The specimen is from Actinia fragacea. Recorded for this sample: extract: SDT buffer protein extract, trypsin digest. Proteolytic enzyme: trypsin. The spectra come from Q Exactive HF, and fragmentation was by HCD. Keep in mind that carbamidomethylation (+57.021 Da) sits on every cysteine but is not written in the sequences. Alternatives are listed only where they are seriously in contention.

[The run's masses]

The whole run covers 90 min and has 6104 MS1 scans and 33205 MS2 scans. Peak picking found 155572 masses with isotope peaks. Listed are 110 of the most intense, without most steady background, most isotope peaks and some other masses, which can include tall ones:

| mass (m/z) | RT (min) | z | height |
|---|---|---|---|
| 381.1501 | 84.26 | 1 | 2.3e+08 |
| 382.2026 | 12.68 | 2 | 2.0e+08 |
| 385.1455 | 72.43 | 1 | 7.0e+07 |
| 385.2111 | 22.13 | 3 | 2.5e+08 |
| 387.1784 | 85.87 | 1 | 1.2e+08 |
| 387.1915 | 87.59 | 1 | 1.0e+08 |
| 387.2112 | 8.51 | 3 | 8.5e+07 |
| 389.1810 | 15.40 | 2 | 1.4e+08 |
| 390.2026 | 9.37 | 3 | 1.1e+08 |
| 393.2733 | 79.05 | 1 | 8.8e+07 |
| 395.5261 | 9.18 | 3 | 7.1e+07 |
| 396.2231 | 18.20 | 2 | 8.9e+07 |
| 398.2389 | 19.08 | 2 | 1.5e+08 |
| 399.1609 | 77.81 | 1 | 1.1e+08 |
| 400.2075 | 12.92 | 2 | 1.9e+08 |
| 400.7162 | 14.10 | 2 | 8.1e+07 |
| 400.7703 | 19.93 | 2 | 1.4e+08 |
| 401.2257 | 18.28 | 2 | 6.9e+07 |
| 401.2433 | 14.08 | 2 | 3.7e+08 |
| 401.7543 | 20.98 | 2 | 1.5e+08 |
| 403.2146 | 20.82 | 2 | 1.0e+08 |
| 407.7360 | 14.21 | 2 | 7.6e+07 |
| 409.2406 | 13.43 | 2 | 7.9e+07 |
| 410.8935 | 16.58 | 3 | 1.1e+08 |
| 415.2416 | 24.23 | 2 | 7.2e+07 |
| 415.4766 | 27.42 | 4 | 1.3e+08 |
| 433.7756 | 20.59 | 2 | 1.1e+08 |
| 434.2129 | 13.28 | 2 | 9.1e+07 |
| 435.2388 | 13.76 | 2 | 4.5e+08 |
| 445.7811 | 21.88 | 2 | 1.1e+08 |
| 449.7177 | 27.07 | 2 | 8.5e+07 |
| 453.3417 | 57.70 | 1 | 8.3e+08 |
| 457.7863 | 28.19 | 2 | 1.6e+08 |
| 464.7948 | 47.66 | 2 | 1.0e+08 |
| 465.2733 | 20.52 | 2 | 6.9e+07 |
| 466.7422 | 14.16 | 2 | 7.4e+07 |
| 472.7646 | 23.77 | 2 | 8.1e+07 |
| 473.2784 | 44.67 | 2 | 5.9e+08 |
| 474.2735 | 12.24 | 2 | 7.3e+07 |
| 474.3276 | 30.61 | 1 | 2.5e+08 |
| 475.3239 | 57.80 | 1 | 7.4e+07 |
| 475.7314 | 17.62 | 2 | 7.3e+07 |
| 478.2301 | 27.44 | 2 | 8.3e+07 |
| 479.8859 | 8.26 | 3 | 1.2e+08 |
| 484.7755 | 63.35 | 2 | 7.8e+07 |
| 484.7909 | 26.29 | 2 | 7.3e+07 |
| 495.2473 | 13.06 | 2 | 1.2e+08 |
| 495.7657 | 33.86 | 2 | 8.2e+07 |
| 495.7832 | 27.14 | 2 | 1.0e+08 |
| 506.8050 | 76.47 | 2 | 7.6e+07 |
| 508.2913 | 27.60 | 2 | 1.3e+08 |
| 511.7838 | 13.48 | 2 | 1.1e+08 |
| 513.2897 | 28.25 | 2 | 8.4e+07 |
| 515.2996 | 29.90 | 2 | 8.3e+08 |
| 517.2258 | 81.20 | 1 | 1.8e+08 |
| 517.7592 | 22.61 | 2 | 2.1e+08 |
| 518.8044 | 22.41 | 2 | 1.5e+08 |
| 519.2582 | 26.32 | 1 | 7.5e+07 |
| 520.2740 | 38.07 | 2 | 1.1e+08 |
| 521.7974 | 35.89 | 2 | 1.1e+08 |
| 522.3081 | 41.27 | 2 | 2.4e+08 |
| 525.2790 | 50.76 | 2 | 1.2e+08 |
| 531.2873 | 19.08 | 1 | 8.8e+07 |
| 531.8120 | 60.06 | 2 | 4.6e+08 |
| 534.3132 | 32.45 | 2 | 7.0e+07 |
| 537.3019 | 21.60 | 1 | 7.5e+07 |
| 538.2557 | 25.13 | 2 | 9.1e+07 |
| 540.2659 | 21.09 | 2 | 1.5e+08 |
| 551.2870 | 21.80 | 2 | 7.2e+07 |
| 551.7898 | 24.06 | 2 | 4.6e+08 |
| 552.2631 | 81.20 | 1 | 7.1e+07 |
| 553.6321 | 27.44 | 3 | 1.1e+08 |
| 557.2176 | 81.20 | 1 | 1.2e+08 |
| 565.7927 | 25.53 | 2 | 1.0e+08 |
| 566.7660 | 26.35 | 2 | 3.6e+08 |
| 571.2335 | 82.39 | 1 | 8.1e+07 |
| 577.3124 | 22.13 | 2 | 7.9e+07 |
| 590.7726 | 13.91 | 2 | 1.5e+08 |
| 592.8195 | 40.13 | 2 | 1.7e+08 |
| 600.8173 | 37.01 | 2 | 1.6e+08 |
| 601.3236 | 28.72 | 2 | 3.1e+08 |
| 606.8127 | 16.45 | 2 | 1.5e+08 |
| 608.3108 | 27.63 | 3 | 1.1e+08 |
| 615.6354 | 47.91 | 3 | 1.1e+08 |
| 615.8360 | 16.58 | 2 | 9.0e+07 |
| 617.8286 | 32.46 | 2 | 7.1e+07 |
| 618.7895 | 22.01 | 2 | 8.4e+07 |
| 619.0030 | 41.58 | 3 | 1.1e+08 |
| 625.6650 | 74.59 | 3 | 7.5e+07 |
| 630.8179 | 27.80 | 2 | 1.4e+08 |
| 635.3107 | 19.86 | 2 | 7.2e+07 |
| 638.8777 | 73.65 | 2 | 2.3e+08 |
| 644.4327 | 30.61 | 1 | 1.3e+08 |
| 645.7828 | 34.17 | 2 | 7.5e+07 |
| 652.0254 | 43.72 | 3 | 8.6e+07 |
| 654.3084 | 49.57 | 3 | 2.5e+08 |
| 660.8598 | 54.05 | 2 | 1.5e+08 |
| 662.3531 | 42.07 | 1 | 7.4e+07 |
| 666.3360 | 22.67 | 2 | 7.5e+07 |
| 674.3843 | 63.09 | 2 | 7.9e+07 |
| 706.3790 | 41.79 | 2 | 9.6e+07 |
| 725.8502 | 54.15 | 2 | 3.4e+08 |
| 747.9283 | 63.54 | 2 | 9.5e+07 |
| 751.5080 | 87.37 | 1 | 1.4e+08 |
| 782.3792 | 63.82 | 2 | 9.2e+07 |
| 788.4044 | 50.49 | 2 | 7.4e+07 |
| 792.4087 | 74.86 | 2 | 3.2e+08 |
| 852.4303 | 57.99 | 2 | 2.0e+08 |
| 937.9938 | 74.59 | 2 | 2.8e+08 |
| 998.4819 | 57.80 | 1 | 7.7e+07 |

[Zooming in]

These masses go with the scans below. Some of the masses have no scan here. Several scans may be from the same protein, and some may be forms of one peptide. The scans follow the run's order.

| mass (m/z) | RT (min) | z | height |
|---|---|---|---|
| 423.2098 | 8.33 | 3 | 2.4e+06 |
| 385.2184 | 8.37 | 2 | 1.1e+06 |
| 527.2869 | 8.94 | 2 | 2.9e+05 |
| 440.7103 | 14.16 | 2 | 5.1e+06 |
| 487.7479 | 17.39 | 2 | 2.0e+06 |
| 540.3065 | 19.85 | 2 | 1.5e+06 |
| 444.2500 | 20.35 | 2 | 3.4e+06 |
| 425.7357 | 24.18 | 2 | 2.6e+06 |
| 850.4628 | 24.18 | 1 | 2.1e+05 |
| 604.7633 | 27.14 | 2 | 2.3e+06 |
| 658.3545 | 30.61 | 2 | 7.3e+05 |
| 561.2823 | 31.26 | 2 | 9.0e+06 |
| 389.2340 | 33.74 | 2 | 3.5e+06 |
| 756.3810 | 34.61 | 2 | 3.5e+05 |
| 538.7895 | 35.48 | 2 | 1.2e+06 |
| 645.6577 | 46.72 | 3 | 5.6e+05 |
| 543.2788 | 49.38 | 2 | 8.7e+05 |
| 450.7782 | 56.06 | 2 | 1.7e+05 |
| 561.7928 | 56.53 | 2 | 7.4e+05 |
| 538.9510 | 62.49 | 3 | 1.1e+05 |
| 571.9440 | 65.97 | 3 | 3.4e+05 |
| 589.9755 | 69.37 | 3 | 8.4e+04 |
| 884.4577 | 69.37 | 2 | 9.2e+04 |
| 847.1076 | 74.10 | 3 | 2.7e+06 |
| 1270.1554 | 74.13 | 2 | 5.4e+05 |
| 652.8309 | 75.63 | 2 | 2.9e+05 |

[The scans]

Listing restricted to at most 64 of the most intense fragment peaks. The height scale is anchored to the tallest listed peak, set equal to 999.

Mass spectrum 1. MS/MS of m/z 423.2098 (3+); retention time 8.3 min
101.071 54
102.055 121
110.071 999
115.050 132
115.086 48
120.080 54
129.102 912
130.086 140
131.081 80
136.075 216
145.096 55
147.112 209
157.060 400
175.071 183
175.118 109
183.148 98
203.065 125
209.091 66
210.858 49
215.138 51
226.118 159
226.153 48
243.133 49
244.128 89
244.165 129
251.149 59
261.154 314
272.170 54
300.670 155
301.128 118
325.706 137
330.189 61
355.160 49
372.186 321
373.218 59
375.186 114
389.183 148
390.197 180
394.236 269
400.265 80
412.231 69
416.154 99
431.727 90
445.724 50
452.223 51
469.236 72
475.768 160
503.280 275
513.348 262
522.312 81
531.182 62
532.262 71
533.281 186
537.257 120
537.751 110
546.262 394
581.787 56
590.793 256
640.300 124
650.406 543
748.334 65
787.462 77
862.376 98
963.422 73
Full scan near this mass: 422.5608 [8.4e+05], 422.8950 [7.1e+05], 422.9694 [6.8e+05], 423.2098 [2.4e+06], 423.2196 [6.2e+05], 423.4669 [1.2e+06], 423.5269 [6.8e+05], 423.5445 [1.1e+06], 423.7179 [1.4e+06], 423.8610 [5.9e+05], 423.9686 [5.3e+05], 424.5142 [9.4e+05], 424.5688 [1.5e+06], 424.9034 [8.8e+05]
ID: SDDYHHLRPK
Confidence: high, 99%
Lower-ranked matches: n/a
Source protein: Uncharacterized methyltransferase-like C25B8.10 isoform X1 (LOC116290376, A0A6P8H9Y5, Actinia tenebrosa)
Peaks accounted for: 147.11 is y1, 244.17 is y2, 400.27 is y3, 513.35 is y4, 650.41 is y5, 325.71 is y5^2, 787.46 is y6, 394.24 is y6^2, 475.77 is y7^2, 533.28 is y8^2, 590.79 is y9^2, 203.07 is b2, 129.10 is y1-18, 130.09 is y1-17, 226.15 is y2-18, 581.79 is y9-18^2, 175.07 is a2, 416.15 is int(DYH), 531.18 is int(DDYH), 110.07 is imm(H), 136.08 is imm(Y)

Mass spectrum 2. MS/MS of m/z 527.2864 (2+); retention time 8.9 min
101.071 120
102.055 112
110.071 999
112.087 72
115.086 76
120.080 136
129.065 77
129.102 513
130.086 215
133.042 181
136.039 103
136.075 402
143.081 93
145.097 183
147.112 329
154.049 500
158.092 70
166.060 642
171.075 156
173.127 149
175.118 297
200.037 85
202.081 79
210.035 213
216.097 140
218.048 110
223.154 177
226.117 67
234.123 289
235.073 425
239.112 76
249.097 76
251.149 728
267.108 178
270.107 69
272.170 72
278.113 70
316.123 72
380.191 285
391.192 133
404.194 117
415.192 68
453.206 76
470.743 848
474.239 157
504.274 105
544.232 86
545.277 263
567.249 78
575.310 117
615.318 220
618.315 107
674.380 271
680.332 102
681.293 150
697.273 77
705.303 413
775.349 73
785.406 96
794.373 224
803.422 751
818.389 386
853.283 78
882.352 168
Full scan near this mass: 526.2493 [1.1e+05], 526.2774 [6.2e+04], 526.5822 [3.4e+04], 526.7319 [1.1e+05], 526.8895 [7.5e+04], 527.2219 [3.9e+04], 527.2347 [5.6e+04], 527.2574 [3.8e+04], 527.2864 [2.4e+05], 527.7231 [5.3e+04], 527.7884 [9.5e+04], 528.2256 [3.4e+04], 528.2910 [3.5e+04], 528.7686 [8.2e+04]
ID: IHEVSNNIK
Confidence: high, 99%
Lower-ranked matches: n/a
Source protein: Protein MIX23 (LOC116289922, A0A6P8HCC2, Actinia tenebrosa)
Peaks accounted for: 147.11 is y1, 575.31 is y5, 674.38 is y6, 803.42 is y7, 470.74 is y8^2, 251.15 is b2, 380.19 is b3, 680.33 is b6, 794.37 is b7, 129.10 is y1-18, 130.09 is y1-17, 785.41 is y7-18, 223.15 is a2, 316.12 is int(SNN), 415.19 is int(VSNN), 453.21 is int(HEVS), 102.06 is imm(E), 110.07 is imm(H)

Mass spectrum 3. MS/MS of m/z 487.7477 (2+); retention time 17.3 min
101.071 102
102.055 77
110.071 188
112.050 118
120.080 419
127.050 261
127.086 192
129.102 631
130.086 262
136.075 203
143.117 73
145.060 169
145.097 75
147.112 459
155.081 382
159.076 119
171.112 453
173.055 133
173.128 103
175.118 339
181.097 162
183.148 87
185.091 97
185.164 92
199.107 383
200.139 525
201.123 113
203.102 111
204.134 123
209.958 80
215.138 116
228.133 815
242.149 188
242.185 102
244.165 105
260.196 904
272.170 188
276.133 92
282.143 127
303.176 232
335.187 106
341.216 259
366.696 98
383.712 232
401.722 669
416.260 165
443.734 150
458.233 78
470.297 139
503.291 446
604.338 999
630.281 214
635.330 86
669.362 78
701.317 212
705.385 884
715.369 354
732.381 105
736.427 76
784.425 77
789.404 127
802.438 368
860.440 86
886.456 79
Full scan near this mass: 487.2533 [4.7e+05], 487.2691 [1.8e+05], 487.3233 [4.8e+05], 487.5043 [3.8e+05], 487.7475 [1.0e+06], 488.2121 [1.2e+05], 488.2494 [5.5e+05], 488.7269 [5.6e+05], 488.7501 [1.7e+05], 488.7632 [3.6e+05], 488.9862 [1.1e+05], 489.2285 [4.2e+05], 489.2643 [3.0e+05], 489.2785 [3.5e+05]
ID: GDPTTSLGAR
Confidence: high, 99%
Lower-ranked matches: n/a
Source protein: Metalloendopeptidase (LOC116293897, A0A6P8HLH9, Actinia tenebrosa)
Peaks accounted for: 175.12 is y1, 303.18 is y3, 416.26 is y4, 503.29 is y5, 604.34 is y6, 705.39 is y7, 802.44 is y8, 401.72 is y8^2, 173.06 is b2, 784.43 is y8-18, 145.06 is a2, 242.15 is int(LGA)

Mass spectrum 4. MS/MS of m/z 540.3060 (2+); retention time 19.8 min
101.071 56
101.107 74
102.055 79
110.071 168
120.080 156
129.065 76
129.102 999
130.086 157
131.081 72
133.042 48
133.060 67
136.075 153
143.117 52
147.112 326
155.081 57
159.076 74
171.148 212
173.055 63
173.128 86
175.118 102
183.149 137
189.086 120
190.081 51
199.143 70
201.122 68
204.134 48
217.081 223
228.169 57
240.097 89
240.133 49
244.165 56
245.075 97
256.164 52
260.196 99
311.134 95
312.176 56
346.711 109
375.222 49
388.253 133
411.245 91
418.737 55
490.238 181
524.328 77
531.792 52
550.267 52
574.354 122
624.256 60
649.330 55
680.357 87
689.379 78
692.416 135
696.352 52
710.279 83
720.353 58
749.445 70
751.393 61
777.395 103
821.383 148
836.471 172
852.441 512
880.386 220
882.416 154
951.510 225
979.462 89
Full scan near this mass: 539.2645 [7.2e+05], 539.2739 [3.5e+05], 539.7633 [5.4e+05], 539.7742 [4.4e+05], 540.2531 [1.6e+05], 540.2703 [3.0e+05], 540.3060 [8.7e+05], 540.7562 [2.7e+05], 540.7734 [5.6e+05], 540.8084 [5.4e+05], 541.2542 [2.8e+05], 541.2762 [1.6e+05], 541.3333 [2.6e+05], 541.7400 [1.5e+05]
ID: KVYDSVGALK
Confidence: high, 99%
Lower-ranked matches: n/a
Source protein: Thimet oligopeptidase-like (LOC116297513, A0A6P8HZ08, Actinia tenebrosa)
Peaks accounted for: 147.11 is y1, 260.20 is y2, 388.25 is y4, 244.17 is y5^2, 574.35 is y6, 689.38 is y7, 852.44 is y8, 951.51 is y9, 228.17 is b2, 129.10 is y1-18, 130.09 is y1-17, 101.11 is a1, 531.79 is p-17^2, 136.08 is imm(Y)

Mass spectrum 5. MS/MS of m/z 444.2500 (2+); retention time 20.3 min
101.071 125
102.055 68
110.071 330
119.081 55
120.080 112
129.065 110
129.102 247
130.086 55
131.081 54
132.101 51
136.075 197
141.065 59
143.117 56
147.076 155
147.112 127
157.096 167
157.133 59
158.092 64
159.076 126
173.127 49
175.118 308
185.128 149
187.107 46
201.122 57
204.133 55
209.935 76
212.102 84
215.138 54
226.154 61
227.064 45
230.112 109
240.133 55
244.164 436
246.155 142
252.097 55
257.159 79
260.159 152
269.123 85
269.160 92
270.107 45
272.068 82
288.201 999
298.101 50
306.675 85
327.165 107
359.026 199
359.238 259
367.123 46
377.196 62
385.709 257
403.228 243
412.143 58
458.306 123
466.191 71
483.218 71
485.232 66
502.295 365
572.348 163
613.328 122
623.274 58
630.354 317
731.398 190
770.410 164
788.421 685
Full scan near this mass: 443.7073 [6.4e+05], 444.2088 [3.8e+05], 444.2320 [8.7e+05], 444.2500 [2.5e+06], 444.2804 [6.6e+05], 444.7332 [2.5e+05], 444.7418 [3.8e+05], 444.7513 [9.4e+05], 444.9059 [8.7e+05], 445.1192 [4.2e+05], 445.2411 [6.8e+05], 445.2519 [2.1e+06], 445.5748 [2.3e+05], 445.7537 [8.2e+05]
ID: VGTQVDLR
Confidence: high, 99%
Lower-ranked matches: n/a
Source protein: Cdc42 homolog (LOC116303859, A0A6P8IQH7, Actinia tenebrosa)
Peaks accounted for: 175.12 is y1, 288.20 is y2, 403.23 is y3, 502.30 is y4, 630.35 is y5, 731.40 is y6, 788.42 is y7, 157.10 is b2, 158.09 is y1-17, 613.33 is y5-17, 306.68 is y5-18^2, 770.41 is y7-18, 385.71 is y7-18^2, 240.13 is b3-18, 129.10 is a2, 131.08 is int(GT-28), 141.07 is int(GT-18), 159.08 is int(GT), 212.10 is int(TQ-18), 230.11 is int(TQ), 101.07 is imm(Q)

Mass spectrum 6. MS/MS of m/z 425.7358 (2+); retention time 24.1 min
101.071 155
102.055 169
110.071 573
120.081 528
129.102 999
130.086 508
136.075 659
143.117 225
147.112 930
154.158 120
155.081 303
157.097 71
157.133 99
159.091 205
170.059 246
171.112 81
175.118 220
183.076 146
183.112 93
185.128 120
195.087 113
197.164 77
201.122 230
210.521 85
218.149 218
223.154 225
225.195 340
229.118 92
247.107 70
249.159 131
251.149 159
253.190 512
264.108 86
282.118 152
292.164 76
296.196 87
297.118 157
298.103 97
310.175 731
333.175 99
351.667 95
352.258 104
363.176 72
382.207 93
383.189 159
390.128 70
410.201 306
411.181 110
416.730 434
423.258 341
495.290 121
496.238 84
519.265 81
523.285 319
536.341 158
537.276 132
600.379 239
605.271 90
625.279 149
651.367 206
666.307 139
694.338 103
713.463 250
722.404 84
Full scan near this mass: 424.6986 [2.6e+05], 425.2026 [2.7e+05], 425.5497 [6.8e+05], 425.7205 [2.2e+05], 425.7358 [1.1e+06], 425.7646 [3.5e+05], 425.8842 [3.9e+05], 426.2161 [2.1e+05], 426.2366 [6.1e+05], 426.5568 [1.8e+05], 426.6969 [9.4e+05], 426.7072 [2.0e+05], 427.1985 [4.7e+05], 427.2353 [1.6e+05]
ID: QADLLYK
Confidence: high, 98%
Lower-ranked matches: n/a
Source protein: Metalloendopeptidase (LOC116293897, A0A6P8HLH9, Actinia tenebrosa)
Peaks accounted for: 147.11 is y1, 310.18 is y2, 423.26 is y3, 536.34 is y4, 651.37 is y5, 722.40 is y6, 129.10 is y1-18, 130.09 is y1-17, 292.16 is y2-18, 183.08 is b2-17, 297.12 is b3-18, 298.10 is b3-17, 410.20 is b4-18, 411.18 is b4-17, 523.29 is b5-18, 101.07 is a1, 416.73 is p-18^2, 136.08 is imm(Y)

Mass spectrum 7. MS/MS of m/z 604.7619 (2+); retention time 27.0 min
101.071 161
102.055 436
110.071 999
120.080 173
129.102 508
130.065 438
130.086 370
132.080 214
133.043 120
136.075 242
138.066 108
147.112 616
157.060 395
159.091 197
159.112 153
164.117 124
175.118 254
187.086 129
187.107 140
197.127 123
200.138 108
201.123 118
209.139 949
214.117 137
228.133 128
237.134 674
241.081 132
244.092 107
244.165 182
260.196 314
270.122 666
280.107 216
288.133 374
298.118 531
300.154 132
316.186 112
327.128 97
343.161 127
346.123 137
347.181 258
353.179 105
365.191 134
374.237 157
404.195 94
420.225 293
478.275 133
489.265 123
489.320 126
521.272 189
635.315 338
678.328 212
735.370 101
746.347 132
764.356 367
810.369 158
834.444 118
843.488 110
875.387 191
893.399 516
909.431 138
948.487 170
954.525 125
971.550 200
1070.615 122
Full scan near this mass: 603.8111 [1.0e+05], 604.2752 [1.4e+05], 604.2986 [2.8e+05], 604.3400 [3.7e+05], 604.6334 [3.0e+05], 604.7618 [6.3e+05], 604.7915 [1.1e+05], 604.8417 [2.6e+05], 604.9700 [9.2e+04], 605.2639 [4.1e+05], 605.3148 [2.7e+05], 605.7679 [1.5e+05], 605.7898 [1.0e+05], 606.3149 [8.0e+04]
ID: EWEENTCLK
Confidence: high, 99%
Lower-ranked matches: n/a
Source protein: Metalloendopeptidase (LOC116293897, A0A6P8HLH9, Actinia tenebrosa)
Peaks accounted for: 147.11 is y1, 260.20 is y2, 420.23 is y3, 521.27 is y4, 635.32 is y5, 764.36 is y6, 893.40 is y7, 129.10 is y1-18, 130.09 is y1-17, 746.35 is y6-18, 875.39 is y7-18, 298.12 is b2-18, 102.06 is a1, 288.13 is a2, 133.04 is imm(C(cam)), 159.09 is imm(W)

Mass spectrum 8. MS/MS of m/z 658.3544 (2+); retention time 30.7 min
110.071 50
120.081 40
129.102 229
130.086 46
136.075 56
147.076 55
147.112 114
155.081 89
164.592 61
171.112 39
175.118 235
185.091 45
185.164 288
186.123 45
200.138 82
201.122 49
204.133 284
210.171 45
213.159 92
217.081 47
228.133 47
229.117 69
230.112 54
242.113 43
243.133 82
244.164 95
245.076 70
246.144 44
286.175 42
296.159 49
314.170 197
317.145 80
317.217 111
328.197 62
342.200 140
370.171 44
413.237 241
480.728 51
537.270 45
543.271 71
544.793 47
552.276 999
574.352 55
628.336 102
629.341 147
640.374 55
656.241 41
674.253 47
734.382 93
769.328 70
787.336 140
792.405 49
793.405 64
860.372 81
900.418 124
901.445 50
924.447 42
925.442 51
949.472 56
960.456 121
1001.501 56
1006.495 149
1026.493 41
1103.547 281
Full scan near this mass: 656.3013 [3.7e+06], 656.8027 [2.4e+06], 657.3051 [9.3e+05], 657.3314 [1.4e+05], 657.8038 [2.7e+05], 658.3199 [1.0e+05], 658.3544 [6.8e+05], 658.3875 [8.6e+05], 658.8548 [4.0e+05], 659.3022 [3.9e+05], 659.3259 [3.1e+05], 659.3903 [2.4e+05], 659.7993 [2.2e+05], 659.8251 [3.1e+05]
ID: IVPGSQCGSIIGK
Confidence: high, 99%
Lower-ranked matches: n/a
Source protein: Poly(RC)-binding protein 3-like (LOC116296707, A0A6P8HW35, Actinia tenebrosa)
Peaks accounted for: 147.11 is y1, 204.13 is y2, 317.22 is y3, 574.35 is y6, 734.38 is y7, 949.47 is y9, 1006.50 is y10, 1103.55 is y11, 552.28 is y11^2, 213.16 is b2, 129.10 is y1-18, 130.09 is y1-17, 186.12 is y2-18, 543.27 is y11-18^2, 185.16 is a2, 155.08 is int(PG), 171.11 is int(IG), 201.12 is int(SI), 242.11 is int(PGS), 370.17 is int(PGSQ)

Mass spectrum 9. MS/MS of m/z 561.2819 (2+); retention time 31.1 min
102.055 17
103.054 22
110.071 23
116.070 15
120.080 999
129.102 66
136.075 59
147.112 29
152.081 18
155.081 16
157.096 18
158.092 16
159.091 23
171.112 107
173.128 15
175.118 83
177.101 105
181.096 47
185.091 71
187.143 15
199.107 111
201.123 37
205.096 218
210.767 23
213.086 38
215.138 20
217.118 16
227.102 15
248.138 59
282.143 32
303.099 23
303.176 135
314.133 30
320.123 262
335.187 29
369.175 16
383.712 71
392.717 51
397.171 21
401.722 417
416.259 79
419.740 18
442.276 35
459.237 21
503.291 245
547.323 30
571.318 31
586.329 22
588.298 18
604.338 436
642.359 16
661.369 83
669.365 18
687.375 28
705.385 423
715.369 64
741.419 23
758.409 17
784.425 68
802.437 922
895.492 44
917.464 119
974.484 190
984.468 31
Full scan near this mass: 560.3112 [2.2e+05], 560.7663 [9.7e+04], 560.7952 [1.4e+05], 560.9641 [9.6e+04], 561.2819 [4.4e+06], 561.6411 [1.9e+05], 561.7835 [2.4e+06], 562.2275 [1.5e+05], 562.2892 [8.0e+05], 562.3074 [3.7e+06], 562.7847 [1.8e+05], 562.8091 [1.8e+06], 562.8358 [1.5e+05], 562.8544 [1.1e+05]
Relative to scan 3, this peptide measures about 147.07 Da heavier. Recurring here: that scan's y1, y3, y4, y5, y6, y7, y8 and y8^2. Shifted by that mass: that scan's b2 to 320.12 (b3 here).
ID: FGDPTTSLGAR
Confidence: high, 99%
Lower-ranked matches: n/a
Source protein: Metalloendopeptidase (LOC116293897, A0A6P8HLH9, Actinia tenebrosa)
Peaks accounted for: 175.12 is y1, 303.18 is y3, 416.26 is y4, 503.29 is y5, 604.34 is y6, 705.39 is y7, 802.44 is y8, 401.72 is y8^2, 917.46 is y9, 459.24 is y9^2, 974.48 is y10, 205.10 is b2, 320.12 is b3, 158.09 is y1-17, 586.33 is y6-18, 687.38 is y7-18, 784.43 is y8-18, 392.72 is y8-18^2, 177.10 is a2, 171.11 is int(LG), 173.13 is int(SL-28), 181.10 is int(PT-18), 185.09 is int(DP-28), 199.11 is int(PT), 201.12 is int(SL), 213.09 is int(DP), 314.13 is int(DPT), 120.08 is imm(F)

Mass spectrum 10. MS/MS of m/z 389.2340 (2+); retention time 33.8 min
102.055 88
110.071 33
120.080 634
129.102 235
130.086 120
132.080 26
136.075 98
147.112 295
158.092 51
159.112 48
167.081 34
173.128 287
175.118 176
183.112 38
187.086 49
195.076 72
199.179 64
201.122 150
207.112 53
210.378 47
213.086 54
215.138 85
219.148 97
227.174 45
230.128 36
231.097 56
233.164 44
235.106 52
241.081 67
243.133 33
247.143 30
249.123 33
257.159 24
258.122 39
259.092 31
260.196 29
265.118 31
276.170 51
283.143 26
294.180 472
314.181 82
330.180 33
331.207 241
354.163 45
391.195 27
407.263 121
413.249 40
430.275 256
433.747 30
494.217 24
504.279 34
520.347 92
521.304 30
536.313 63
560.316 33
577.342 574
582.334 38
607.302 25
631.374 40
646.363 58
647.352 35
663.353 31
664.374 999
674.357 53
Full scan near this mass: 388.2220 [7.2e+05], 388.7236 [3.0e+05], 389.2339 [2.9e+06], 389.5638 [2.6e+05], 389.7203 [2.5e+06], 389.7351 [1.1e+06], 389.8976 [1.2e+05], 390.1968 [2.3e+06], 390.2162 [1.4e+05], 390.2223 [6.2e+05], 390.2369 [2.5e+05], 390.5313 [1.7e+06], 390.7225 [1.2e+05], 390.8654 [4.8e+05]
ID: ISFVGVR
Confidence: high, 99%
Lower-ranked matches: n/a
Source protein: Metalloendopeptidase (LOC116293897, A0A6P8HLH9, Actinia tenebrosa)
Peaks accounted for: 175.12 is y1, 331.21 is y3, 430.28 is y4, 577.34 is y5, 664.37 is y6, 201.12 is b2, 504.28 is b5, 158.09 is y1-17, 257.16 is y2-17, 314.18 is y3-17, 413.25 is y4-17, 560.32 is y5-17, 646.36 is y6-18, 647.35 is y6-17, 183.11 is b2-18, 330.18 is b3-18, 173.13 is a2, 207.11 is int(SF-28), 219.15 is int(FV-28), 235.11 is int(SF), 247.14 is int(FV), 391.20 is int(SFVG), 120.08 is imm(F)

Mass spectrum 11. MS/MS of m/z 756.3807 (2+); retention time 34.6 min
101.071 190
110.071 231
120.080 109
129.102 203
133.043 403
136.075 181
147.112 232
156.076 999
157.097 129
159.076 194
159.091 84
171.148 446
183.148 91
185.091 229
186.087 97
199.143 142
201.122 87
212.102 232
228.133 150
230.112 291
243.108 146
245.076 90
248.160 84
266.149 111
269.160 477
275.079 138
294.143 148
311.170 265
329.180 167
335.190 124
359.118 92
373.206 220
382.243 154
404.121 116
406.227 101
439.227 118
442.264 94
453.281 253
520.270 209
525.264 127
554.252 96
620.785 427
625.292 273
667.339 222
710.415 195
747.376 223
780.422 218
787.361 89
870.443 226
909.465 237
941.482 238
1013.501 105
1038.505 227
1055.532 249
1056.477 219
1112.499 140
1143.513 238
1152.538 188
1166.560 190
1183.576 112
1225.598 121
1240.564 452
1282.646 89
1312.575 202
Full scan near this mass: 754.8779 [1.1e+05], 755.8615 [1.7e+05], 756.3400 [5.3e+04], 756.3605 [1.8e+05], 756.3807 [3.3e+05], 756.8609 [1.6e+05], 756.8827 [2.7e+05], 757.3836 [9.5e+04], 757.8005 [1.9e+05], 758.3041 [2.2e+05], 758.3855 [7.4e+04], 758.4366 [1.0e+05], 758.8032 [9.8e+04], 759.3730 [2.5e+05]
ID: QTVQNACGTVAIIH
Confidence: high, 99%
Lower-ranked matches: n/a
Source protein: Ubiquitin carboxyl-terminal hydrolase (LOC116287341, A0A6P8H347, Actinia tenebrosa)
Peaks accounted for: 156.08 is y1, 269.16 is y2, 382.24 is y3, 453.28 is y4, 710.42 is y7, 870.44 is y8, 941.48 is y9, 1055.53 is y10, 1183.58 is y11, 1282.65 is y12, 230.11 is b2, 329.18 is b3, 1038.51 is y10-17, 1166.56 is y11-17, 212.10 is b2-18, 311.17 is b3-18, 439.23 is b4-18, 554.25 is b5-17, 625.29 is b6-17, 1112.50 is b11-18, 1225.60 is b12-18, 101.07 is a1, 747.38 is p-18^2, 159.08 is int(GT), 186.09 is int(NA), 201.12 is int(TV), 228.13 is int(VQ), 243.11 is int(QN), 110.07 is imm(H), 133.04 is imm(C(cam))

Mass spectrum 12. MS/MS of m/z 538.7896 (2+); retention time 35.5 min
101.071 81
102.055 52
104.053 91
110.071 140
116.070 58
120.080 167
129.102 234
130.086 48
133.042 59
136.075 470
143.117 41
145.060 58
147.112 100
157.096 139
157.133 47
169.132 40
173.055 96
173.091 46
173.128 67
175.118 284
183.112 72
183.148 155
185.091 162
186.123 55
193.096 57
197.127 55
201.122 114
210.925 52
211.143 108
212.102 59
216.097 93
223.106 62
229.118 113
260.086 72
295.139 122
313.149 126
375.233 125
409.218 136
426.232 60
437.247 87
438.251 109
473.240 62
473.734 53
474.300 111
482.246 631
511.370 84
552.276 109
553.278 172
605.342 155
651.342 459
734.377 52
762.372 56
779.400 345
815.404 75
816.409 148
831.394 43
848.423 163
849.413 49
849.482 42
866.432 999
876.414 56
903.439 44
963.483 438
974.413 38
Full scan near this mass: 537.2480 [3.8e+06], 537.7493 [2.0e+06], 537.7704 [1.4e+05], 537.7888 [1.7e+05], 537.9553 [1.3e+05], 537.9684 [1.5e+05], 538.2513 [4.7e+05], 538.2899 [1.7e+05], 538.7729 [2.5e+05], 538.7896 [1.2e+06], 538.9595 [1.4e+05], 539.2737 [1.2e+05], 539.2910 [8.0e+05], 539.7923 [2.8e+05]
ID: IPSQIESFR
Confidence: fairly high, 95%
Lower-ranked matches: n/a
Source protein: Cilia- and flagella-associated protein 77-like (LOC116297738, A0A6P8I9R0, Actinia tenebrosa)
Peaks accounted for: 175.12 is y1, 409.22 is y3, 651.34 is y5, 779.40 is y6, 866.43 is y7, 963.48 is y8, 482.25 is y8^2, 211.14 is b2, 426.23 is b4, 762.37 is y6-17, 848.42 is y7-18, 849.41 is y7-17, 473.24 is y8-18^2, 473.73 is y8-17^2, 183.15 is a2, 157.10 is int(PS-28), 185.09 is int(PS), 216.10 is int(SQ), 295.14 is int(PSQ-18), 313.15 is int(PSQ), 101.07 is imm(Q), 102.06 is imm(E), 120.08 is imm(F)

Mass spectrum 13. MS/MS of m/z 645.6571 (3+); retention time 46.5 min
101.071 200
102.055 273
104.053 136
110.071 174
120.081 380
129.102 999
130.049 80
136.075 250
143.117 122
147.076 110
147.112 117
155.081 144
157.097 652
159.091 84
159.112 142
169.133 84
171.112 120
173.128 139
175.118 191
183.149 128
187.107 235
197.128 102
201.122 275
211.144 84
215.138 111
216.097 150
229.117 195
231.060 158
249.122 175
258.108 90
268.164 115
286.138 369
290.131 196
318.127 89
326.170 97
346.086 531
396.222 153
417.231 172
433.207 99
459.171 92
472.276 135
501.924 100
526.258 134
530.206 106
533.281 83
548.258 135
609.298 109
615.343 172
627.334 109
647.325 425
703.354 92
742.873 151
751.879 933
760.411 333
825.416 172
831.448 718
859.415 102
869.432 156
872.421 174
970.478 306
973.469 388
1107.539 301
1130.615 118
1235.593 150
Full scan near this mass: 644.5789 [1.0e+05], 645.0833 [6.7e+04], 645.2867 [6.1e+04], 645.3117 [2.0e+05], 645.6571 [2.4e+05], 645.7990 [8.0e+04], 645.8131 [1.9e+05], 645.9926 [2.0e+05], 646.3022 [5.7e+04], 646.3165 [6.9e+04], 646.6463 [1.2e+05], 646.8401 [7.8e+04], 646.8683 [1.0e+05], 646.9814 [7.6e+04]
ID: GVEFPGIQHTTEIYTSR
Confidence: high, 99%
Lower-ranked matches: n/a
Source protein: Uncharacterized methyltransferase-like C25B8.10 isoform X1 (LOC116290376, A0A6P8H9Y5, Actinia tenebrosa)
Peaks accounted for: 175.12 is y1, 526.26 is y4, 869.43 is y7, 970.48 is y8, 1107.54 is y9, 1235.59 is y10, 703.35 is y12^2, 751.88 is y13^2, 825.42 is y14^2, 157.10 is b2, 286.14 is b3, 433.21 is b4, 609.30 is y10-18^2, 742.87 is y13-18^2, 129.10 is a2, 143.12 is int(GI-28), 155.08 is int(PG), 171.11 is int(GI), 201.12 is int(VE-28), 229.12 is int(VE), 268.16 is int(PGI), 396.22 is int(PGIQ), 533.28 is int(PGIQH), 101.07 is imm(Q), 102.06 is imm(E), 110.07 is imm(H), 120.08 is imm(F), 136.08 is imm(Y)

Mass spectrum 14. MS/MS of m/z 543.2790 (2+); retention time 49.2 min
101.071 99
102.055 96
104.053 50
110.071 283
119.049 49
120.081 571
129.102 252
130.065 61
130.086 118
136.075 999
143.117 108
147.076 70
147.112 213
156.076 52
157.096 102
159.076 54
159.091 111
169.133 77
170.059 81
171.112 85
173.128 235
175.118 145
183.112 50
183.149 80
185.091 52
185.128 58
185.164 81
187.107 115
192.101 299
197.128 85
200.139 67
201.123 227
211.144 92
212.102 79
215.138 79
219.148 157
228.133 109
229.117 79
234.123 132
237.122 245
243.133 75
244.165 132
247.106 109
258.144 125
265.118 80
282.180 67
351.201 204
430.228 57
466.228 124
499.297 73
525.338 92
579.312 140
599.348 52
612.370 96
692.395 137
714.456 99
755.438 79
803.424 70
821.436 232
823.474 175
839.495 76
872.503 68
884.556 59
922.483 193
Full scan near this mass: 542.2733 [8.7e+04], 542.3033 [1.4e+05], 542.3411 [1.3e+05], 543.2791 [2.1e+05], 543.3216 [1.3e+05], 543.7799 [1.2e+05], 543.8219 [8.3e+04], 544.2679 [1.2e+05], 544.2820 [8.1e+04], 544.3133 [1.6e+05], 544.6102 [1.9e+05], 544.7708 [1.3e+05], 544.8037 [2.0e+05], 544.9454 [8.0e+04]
ID: YTELLDGFK
Confidence: high, 99%
Lower-ranked matches: n/a
Source protein: Protein MIX23 (LOC116289922, A0A6P8HCC2, Actinia tenebrosa)
Peaks accounted for: 147.11 is y1, 351.20 is y3, 466.23 is y4, 579.31 is y5, 692.40 is y6, 821.44 is y7, 922.48 is y8, 265.12 is b2, 129.10 is y1-18, 130.09 is y1-17, 803.42 is y7-18, 247.11 is b2-18, 237.12 is a2, 102.06 is imm(E), 120.08 is imm(F), 136.08 is imm(Y)

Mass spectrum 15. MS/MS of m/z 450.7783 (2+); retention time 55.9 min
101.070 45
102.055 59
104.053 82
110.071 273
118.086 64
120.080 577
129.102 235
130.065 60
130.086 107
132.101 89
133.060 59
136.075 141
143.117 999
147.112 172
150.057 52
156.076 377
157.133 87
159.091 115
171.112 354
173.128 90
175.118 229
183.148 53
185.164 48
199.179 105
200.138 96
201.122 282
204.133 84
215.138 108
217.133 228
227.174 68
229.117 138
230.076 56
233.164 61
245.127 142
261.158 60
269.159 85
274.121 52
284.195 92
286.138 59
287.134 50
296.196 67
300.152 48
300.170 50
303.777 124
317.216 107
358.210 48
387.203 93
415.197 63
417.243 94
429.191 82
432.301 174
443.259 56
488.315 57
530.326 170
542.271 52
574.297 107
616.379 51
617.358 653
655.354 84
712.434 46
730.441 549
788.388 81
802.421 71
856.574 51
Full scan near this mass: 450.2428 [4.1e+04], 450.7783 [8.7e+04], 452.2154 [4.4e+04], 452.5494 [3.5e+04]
ID: GILSLIER
Confidence: fairly high, 95%
Lower-ranked matches: n/a
Source protein: IQ domain-containing protein H-like (LOC116291592, A0A6P8HI74, Actinia tenebrosa)
Peaks accounted for: 175.12 is y1, 417.24 is y3, 530.33 is y4, 617.36 is y5, 730.44 is y6, 171.11 is b2, 284.20 is b3, 287.13 is y2-17, 712.43 is y6-18, 143.12 is a2, 102.06 is imm(E)

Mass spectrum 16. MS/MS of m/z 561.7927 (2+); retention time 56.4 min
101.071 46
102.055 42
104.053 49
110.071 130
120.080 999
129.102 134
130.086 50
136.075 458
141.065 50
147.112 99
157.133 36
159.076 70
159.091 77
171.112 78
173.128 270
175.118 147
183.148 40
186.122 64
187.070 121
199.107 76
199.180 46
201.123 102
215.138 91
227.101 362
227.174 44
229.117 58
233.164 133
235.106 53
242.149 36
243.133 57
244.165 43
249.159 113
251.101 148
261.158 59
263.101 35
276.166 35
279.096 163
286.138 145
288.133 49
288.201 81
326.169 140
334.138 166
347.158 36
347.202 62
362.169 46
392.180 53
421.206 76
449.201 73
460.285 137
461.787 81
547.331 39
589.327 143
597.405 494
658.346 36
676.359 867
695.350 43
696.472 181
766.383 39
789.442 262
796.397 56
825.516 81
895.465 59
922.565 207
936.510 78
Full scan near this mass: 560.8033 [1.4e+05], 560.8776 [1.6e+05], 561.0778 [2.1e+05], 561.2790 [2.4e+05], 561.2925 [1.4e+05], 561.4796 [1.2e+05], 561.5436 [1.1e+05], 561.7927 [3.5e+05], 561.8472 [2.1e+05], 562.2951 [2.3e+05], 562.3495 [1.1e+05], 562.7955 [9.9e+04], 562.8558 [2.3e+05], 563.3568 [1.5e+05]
ID: ADFLSELATR
Confidence: high, 99%
Lower-ranked matches: n/a
Source protein: Thimet oligopeptidase-like (LOC116297513, A0A6P8HZ08, Actinia tenebrosa)
Peaks accounted for: 175.12 is y1, 276.17 is y2, 347.20 is y3, 460.29 is y4, 589.33 is y5, 676.36 is y6, 789.44 is y7, 936.51 is y8, 187.07 is b2, 334.14 is b3, 658.35 is y6-18, 159.08 is a2, 102.06 is imm(E), 120.08 is imm(F)

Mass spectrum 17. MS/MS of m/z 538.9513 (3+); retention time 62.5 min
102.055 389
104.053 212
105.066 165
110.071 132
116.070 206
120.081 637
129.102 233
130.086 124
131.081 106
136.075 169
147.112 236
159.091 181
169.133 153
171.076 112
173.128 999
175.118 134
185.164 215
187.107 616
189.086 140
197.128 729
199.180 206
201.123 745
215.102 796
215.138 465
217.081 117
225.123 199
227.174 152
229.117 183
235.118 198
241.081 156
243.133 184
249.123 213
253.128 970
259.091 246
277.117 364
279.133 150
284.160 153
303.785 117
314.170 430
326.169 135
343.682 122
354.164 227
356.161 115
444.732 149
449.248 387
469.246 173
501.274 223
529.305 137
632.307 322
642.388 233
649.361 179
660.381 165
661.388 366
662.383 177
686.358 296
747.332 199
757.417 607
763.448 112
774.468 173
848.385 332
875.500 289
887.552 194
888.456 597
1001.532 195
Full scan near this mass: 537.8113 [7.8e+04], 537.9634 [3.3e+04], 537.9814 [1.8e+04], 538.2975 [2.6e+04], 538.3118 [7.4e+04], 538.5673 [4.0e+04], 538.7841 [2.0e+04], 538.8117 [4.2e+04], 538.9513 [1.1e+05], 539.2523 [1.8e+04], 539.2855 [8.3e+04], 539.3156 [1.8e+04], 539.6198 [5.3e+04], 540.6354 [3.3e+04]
ID: ELEELLMDIERPK
Confidence: high, 99%
Lower-ranked matches: n/a
Source protein: Dystrophin-like (LOC116295253, A0A6P8HTY3, Actinia tenebrosa)
Peaks accounted for: 147.11 is y1, 529.31 is y4, 642.39 is y5, 757.42 is y6, 888.46 is y7, 444.73 is y7^2, 1001.53 is y8, 501.27 is y8^2, 243.13 is b2, 129.10 is y1-18, 130.09 is y1-17, 225.12 is b2-18, 354.16 is b3-18, 102.06 is a1, 215.14 is a2, 104.05 is imm(M)

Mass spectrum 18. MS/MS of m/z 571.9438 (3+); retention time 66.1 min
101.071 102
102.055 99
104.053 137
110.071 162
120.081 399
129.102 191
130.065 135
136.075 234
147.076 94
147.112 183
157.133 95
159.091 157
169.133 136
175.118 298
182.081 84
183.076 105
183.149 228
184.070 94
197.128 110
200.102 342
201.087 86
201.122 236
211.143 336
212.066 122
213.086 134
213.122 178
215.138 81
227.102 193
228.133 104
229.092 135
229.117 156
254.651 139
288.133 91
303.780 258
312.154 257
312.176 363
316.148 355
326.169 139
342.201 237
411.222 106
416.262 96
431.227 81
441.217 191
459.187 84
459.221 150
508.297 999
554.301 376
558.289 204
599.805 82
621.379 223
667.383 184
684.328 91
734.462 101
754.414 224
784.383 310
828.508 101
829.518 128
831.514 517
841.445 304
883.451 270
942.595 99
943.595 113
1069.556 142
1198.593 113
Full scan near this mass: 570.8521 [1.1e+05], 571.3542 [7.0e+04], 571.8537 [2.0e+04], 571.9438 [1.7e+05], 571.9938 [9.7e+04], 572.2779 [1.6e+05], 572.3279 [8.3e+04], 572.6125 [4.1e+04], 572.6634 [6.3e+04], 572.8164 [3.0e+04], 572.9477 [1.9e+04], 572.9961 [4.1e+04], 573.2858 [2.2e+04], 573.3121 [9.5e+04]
ID: NNTWEDLSSLLEHR
Confidence: high, 99%
Lower-ranked matches: n/a
Source protein: Dystrophin-like (LOC116295253, A0A6P8HTY3, Actinia tenebrosa)
Peaks accounted for: 175.12 is y1, 312.18 is y2, 441.22 is y3, 554.30 is y4, 667.38 is y5, 754.41 is y6, 841.45 is y7, 1069.56 is y9, 1198.59 is y10, 599.81 is y10^2, 229.09 is b2, 684.33 is y11-17^2, 212.07 is b2-17, 316.15 is int(DLS), 102.06 is imm(E), 110.07 is imm(H), 159.09 is imm(W)

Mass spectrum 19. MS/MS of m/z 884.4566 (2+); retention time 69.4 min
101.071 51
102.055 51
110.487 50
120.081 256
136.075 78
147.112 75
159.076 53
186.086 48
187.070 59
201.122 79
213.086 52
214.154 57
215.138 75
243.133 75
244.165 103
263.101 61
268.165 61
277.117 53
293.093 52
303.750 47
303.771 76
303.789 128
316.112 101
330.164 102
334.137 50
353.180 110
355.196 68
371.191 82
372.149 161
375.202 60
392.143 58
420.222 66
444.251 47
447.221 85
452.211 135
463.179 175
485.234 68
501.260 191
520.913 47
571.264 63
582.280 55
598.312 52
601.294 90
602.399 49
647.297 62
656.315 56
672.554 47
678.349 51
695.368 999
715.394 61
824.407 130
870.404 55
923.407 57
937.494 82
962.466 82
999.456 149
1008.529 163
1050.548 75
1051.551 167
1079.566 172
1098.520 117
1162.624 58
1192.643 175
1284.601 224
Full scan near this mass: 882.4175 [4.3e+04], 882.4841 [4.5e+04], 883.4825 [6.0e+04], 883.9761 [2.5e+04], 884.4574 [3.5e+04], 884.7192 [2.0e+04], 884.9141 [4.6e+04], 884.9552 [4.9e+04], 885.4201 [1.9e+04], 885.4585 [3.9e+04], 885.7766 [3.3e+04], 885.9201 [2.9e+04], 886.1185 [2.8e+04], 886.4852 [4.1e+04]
ID: FDEAILAALEPPEQPK
Confidence: high, 99%
Lower-ranked matches: n/a
Source protein: Cdc42 homolog (LOC116303859, A0A6P8IQH7, Actinia tenebrosa)
Peaks accounted for: 147.11 is y1, 244.17 is y2, 501.26 is y4, 598.31 is y5, 695.37 is y6, 824.41 is y7, 937.49 is y8, 1008.53 is y9, 1079.57 is y10, 1192.64 is y11, 263.10 is b2, 392.14 is b3, 463.18 is b4, 355.20 is y3-17, 215.14 is int(LE-28), 243.13 is int(LE), 316.11 is int(DEA), 452.21 is int(PPEQ), 101.07 is imm(Q), 102.06 is imm(E), 120.08 is imm(F)

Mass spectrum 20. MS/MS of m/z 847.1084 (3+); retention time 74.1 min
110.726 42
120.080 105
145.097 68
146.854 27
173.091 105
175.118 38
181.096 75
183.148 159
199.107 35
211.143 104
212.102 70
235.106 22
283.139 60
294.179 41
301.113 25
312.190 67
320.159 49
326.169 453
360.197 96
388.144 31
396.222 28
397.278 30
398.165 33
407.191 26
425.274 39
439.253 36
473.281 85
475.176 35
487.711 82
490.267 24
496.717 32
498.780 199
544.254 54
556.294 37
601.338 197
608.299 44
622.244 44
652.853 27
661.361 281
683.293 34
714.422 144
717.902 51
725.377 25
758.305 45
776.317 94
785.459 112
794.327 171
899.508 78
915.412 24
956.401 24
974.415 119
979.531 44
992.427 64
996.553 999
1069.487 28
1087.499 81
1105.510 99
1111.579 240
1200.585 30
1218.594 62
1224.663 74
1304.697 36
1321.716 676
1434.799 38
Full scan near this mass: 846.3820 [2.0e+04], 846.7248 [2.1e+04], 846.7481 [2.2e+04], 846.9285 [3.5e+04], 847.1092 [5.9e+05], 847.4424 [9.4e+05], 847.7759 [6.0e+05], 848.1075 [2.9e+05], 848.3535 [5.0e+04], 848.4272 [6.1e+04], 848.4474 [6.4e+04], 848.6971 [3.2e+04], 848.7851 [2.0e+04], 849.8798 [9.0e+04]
ID: TAFSSN[+0.9840]GQPTIIPLDPNAIQLGQR
Confidence: fairly high, 90%
Lower-ranked matches: TAFSSNGQ[+0.9840]PTIIPLDPNAIQLGQR (very low, 5%)
The site of the modification is ambiguous.
Source protein: Metalloendopeptidase (LOC116293897, A0A6P8HLH9, Actinia tenebrosa)
Peaks accounted for under the best match: 175.12 is y1, 360.20 is y3, 473.28 is y4, 601.34 is y5, 714.42 is y6, 785.46 is y7, 899.51 is y8, 996.55 is y9, 498.78 is y9^2, 1111.58 is y10, 556.29 is y10^2, 1224.66 is y11, 1321.72 is y12, 661.36 is y12^2, 1434.80 is y13, 717.90 is y13^2, 173.09 is b2, 320.16 is b3, 407.19 is b4, 794.33 is b8, 992.43 is b10, 1105.51 is b11, 1218.59 is b12, 979.53 is y9-17, 490.27 is y9-17^2, 1304.70 is y12-17, 652.85 is y12-17^2, 776.32 is b8-18, 974.42 is b10-18, 1087.50 is b11-18, 1200.59 is b12-18, 145.10 is a2, 181.10 is int(PT-18), 183.15 is int(IP-28), 199.11 is int(PT), 211.14 is int(IP), 212.10 is int(PN), 235.11 is int(FS), 283.14 is int(GQP), 294.18 is int(PTI-18), 301.11 is int(N[+0.9840]GQ), 312.19 is int(PTI), 326.17 is int(PLD), 388.14 is int(SN[+0.9840]GQ), 396.22 is int(PNAI), 398.17 is int(N[+0.9840]GQP), 425.27 is int(PTII), 439.25 is int(IPLD), 608.30 is int(PLDPNA), 120.08 is imm(F)

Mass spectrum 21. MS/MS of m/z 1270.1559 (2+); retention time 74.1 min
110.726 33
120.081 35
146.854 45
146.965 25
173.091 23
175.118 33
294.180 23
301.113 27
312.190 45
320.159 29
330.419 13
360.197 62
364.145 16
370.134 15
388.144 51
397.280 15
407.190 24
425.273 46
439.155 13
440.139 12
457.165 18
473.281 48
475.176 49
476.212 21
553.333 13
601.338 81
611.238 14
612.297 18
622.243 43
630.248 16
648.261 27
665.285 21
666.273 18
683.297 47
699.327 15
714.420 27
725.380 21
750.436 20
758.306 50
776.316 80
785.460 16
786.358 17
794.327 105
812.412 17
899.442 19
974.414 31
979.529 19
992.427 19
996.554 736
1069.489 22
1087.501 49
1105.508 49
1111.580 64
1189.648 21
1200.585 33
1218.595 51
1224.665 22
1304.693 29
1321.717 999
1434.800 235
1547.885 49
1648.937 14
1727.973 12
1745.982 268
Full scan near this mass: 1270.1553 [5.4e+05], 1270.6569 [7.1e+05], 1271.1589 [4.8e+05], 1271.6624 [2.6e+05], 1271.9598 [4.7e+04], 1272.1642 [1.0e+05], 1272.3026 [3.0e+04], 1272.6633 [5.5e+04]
Same neutral mass as scan 20, in a different charge state and at about the same time. Recurring here: scan 20's y5, y6, y7, y9, y10, y11, y12 and y13.
ID: TAFSSN[+0.9840]GQPTIIPLDPNAIQLGQR
Confidence: fairly high, 85%
Lower-ranked matches: TAFSSNGQ[+0.9840]PTIIPLDPNAIQLGQR (very low, 10%)
The site of the modification is ambiguous.
Source protein: Metalloendopeptidase (LOC116293897, A0A6P8HLH9, Actinia tenebrosa)
Peaks accounted for under the best match: 175.12 is y1, 360.20 is y3, 473.28 is y4, 601.34 is y5, 714.42 is y6, 785.46 is y7, 996.55 is y9, 1111.58 is y10, 1224.67 is y11, 1321.72 is y12, 1434.80 is y13, 1547.89 is y14, 1648.94 is y15, 1745.98 is y16, 173.09 is b2, 320.16 is b3, 407.19 is b4, 666.27 is b7, 794.33 is b8, 992.43 is b10, 1105.51 is b11, 1218.60 is b12, 979.53 is y9-17, 1304.69 is y12-17, 1727.97 is y16-18, 476.21 is b5-18, 648.26 is b7-18, 776.32 is b8-18, 974.41 is b10-18, 1087.50 is b11-18, 1200.59 is b12-18, 294.18 is int(PTI-18), 301.11 is int(N[+0.9840]GQ), 312.19 is int(PTI), 388.14 is int(SN[+0.9840]GQ), 425.27 is int(PTII), 120.08 is imm(F)

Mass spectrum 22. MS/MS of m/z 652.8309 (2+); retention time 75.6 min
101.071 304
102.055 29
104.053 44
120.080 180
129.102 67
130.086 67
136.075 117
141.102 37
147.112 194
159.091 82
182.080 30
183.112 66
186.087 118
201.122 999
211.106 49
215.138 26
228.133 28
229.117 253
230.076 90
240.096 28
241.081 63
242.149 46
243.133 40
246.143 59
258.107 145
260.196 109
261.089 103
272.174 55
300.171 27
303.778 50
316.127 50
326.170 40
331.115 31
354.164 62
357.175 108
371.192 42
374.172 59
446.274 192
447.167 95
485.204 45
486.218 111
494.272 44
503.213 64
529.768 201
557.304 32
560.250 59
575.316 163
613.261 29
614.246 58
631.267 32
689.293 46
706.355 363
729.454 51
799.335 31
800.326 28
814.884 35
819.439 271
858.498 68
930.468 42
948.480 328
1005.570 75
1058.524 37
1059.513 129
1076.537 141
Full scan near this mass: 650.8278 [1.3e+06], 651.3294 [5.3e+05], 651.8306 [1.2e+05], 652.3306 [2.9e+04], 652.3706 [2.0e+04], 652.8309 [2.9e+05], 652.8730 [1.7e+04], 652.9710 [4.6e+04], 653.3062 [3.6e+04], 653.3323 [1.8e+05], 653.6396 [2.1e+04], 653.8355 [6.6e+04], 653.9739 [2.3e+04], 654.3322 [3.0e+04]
ID: DLQEIMEWIK
Confidence: high, 99%
Lower-ranked matches: n/a
Source protein: Dystrophin-like (LOC116295253, A0A6P8HTY3, Actinia tenebrosa)
Peaks accounted for: 147.11 is y1, 260.20 is y2, 446.27 is y3, 575.32 is y4, 706.36 is y5, 819.44 is y6, 948.48 is y7, 1076.54 is y8, 229.12 is b2, 357.18 is b3, 486.22 is b4, 129.10 is y1-18, 130.09 is y1-17, 557.30 is y4-18, 930.47 is y7-18, 1058.52 is y8-18, 1059.51 is y8-17, 529.77 is y8-18^2, 211.11 is b2-18, 201.12 is a2, 215.14 is int(EI-28), 240.10 is int(QE-18), 242.15 is int(LQ), 243.13 is int(EI), 258.11 is int(QE), 261.09 is int(ME), 272.17 is int(WI-28), 300.17 is int(WI), 316.13 is int(EW), 371.19 is int(LQE), 374.17 is int(EIM), 447.17 is int(MEW), 503.21 is int(EIME), 560.25 is int(IMEW), 101.07 is imm(Q), 102.06 is imm(E), 104.05 is imm(M), 159.09 is imm(W)

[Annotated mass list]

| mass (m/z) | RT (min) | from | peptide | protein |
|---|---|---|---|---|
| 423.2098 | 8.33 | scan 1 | SDDYHHLRPK | Uncharacterized methyltransferase-like C25B8.10 isoform X1 (A0A6P8H9Y5) |
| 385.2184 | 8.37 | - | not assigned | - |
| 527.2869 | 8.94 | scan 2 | IHEVSNNIK | Protein MIX23 (A0A6P8HCC2) |
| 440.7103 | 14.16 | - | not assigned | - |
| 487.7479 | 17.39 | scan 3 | GDPTTSLGAR | Metalloendopeptidase (A0A6P8HLH9) |
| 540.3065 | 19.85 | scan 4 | KVYDSVGALK | Thimet oligopeptidase-like (A0A6P8HZ08) |
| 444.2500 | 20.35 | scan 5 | VGTQVDLR | Cdc42 homolog (A0A6P8IQH7) |
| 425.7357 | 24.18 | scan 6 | QADLLYK | Metalloendopeptidase (A0A6P8HLH9) |
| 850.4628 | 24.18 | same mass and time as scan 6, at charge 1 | QADLLYK | Metalloendopeptidase (A0A6P8HLH9) |
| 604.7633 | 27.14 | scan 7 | EWEENTCLK | Metalloendopeptidase (A0A6P8HLH9) |
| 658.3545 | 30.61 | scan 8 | IVPGSQCGSIIGK | Poly(RC)-binding protein 3-like (A0A6P8HW35) |
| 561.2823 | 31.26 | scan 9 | FGDPTTSLGAR | Metalloendopeptidase (A0A6P8HLH9) |
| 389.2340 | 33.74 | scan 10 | ISFVGVR | Metalloendopeptidase (A0A6P8HLH9) |
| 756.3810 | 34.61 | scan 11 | QTVQNACGTVAIIH | Ubiquitin carboxyl-terminal hydrolase (A0A6P8H347) |
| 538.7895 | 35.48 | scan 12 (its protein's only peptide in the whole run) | IPSQIESFR | Cilia- and flagella-associated protein 77-like (A0A6P8I9R0) (rests on one peptide) |
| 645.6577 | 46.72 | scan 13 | GVEFPGIQHTTEIYTSR | Uncharacterized methyltransferase-like C25B8.10 isoform X1 (A0A6P8H9Y5) |
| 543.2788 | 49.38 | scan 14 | YTELLDGFK | Protein MIX23 (A0A6P8HCC2) |
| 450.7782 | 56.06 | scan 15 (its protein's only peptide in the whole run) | GILSLIER | IQ domain-containing protein H-like (A0A6P8HI74) (rests on one peptide) |
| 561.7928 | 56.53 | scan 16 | ADFLSELATR | Thimet oligopeptidase-like (A0A6P8HZ08) |
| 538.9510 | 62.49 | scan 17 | ELEELLMDIERPK | Dystrophin-like (A0A6P8HTY3) |
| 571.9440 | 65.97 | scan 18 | NNTWEDLSSLLEHR | Dystrophin-like (A0A6P8HTY3) |
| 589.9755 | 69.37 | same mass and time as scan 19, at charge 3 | FDEAILAALEPPEQPK | Cdc42 homolog (A0A6P8IQH7) |
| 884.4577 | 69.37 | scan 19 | FDEAILAALEPPEQPK | Cdc42 homolog (A0A6P8IQH7) |
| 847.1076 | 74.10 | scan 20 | TAFSSN[+0.9840]GQPTIIPLDPNAIQLGQR (site uncertain) | Metalloendopeptidase (A0A6P8HLH9) |
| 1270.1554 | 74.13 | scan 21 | TAFSSN[+0.9840]GQPTIIPLDPNAIQLGQR (site uncertain) | Metalloendopeptidase (A0A6P8HLH9) |
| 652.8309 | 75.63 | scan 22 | DLQEIMEWIK | Dystrophin-like (A0A6P8HTY3) |

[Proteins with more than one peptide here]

- Scans 1 and 13: 2 peptides of Uncharacterized methyltransferase-like C25B8.10 isoform X1 (LOC116290376, A0A6P8H9Y5, Actinia tenebrosa). These scans cover residues 34-43 and 278-294 of its 299 residues.
- Scans 2 and 14: 2 peptides of Protein MIX23 (LOC116289922, A0A6P8HCC2, Actinia tenebrosa). These scans cover residues 61-69 and 79-87 of its 146 residues.
- Scans 3, 6, 7, 9, 10, 20 and 21: 6 peptides of Metalloendopeptidase (LOC116293897, A0A6P8HLH9, Actinia tenebrosa). These scans cover residues 48-58, 97-105, 213-236, 246-252 and 410-416 of its 436 residues.
- Scans 4 and 16: 2 peptides of Thimet oligopeptidase-like (LOC116297513, A0A6P8HZ08, Actinia tenebrosa). These scans cover residues 33-42 and 278-287 of its 665 residues.
- Scans 5 and 19: 2 peptides of Cdc42 homolog (LOC116303859, A0A6P8IQH7, Actinia tenebrosa). These scans cover residues 113-120 and 169-184 of its 191 residues.
- Scans 17, 18 and 22: 3 peptides of Dystrophin-like (LOC116295253, A0A6P8HTY3, Actinia tenebrosa). These scans cover residues 1671-1684, 1865-1877 and 3011-3020 of its 3862 residues.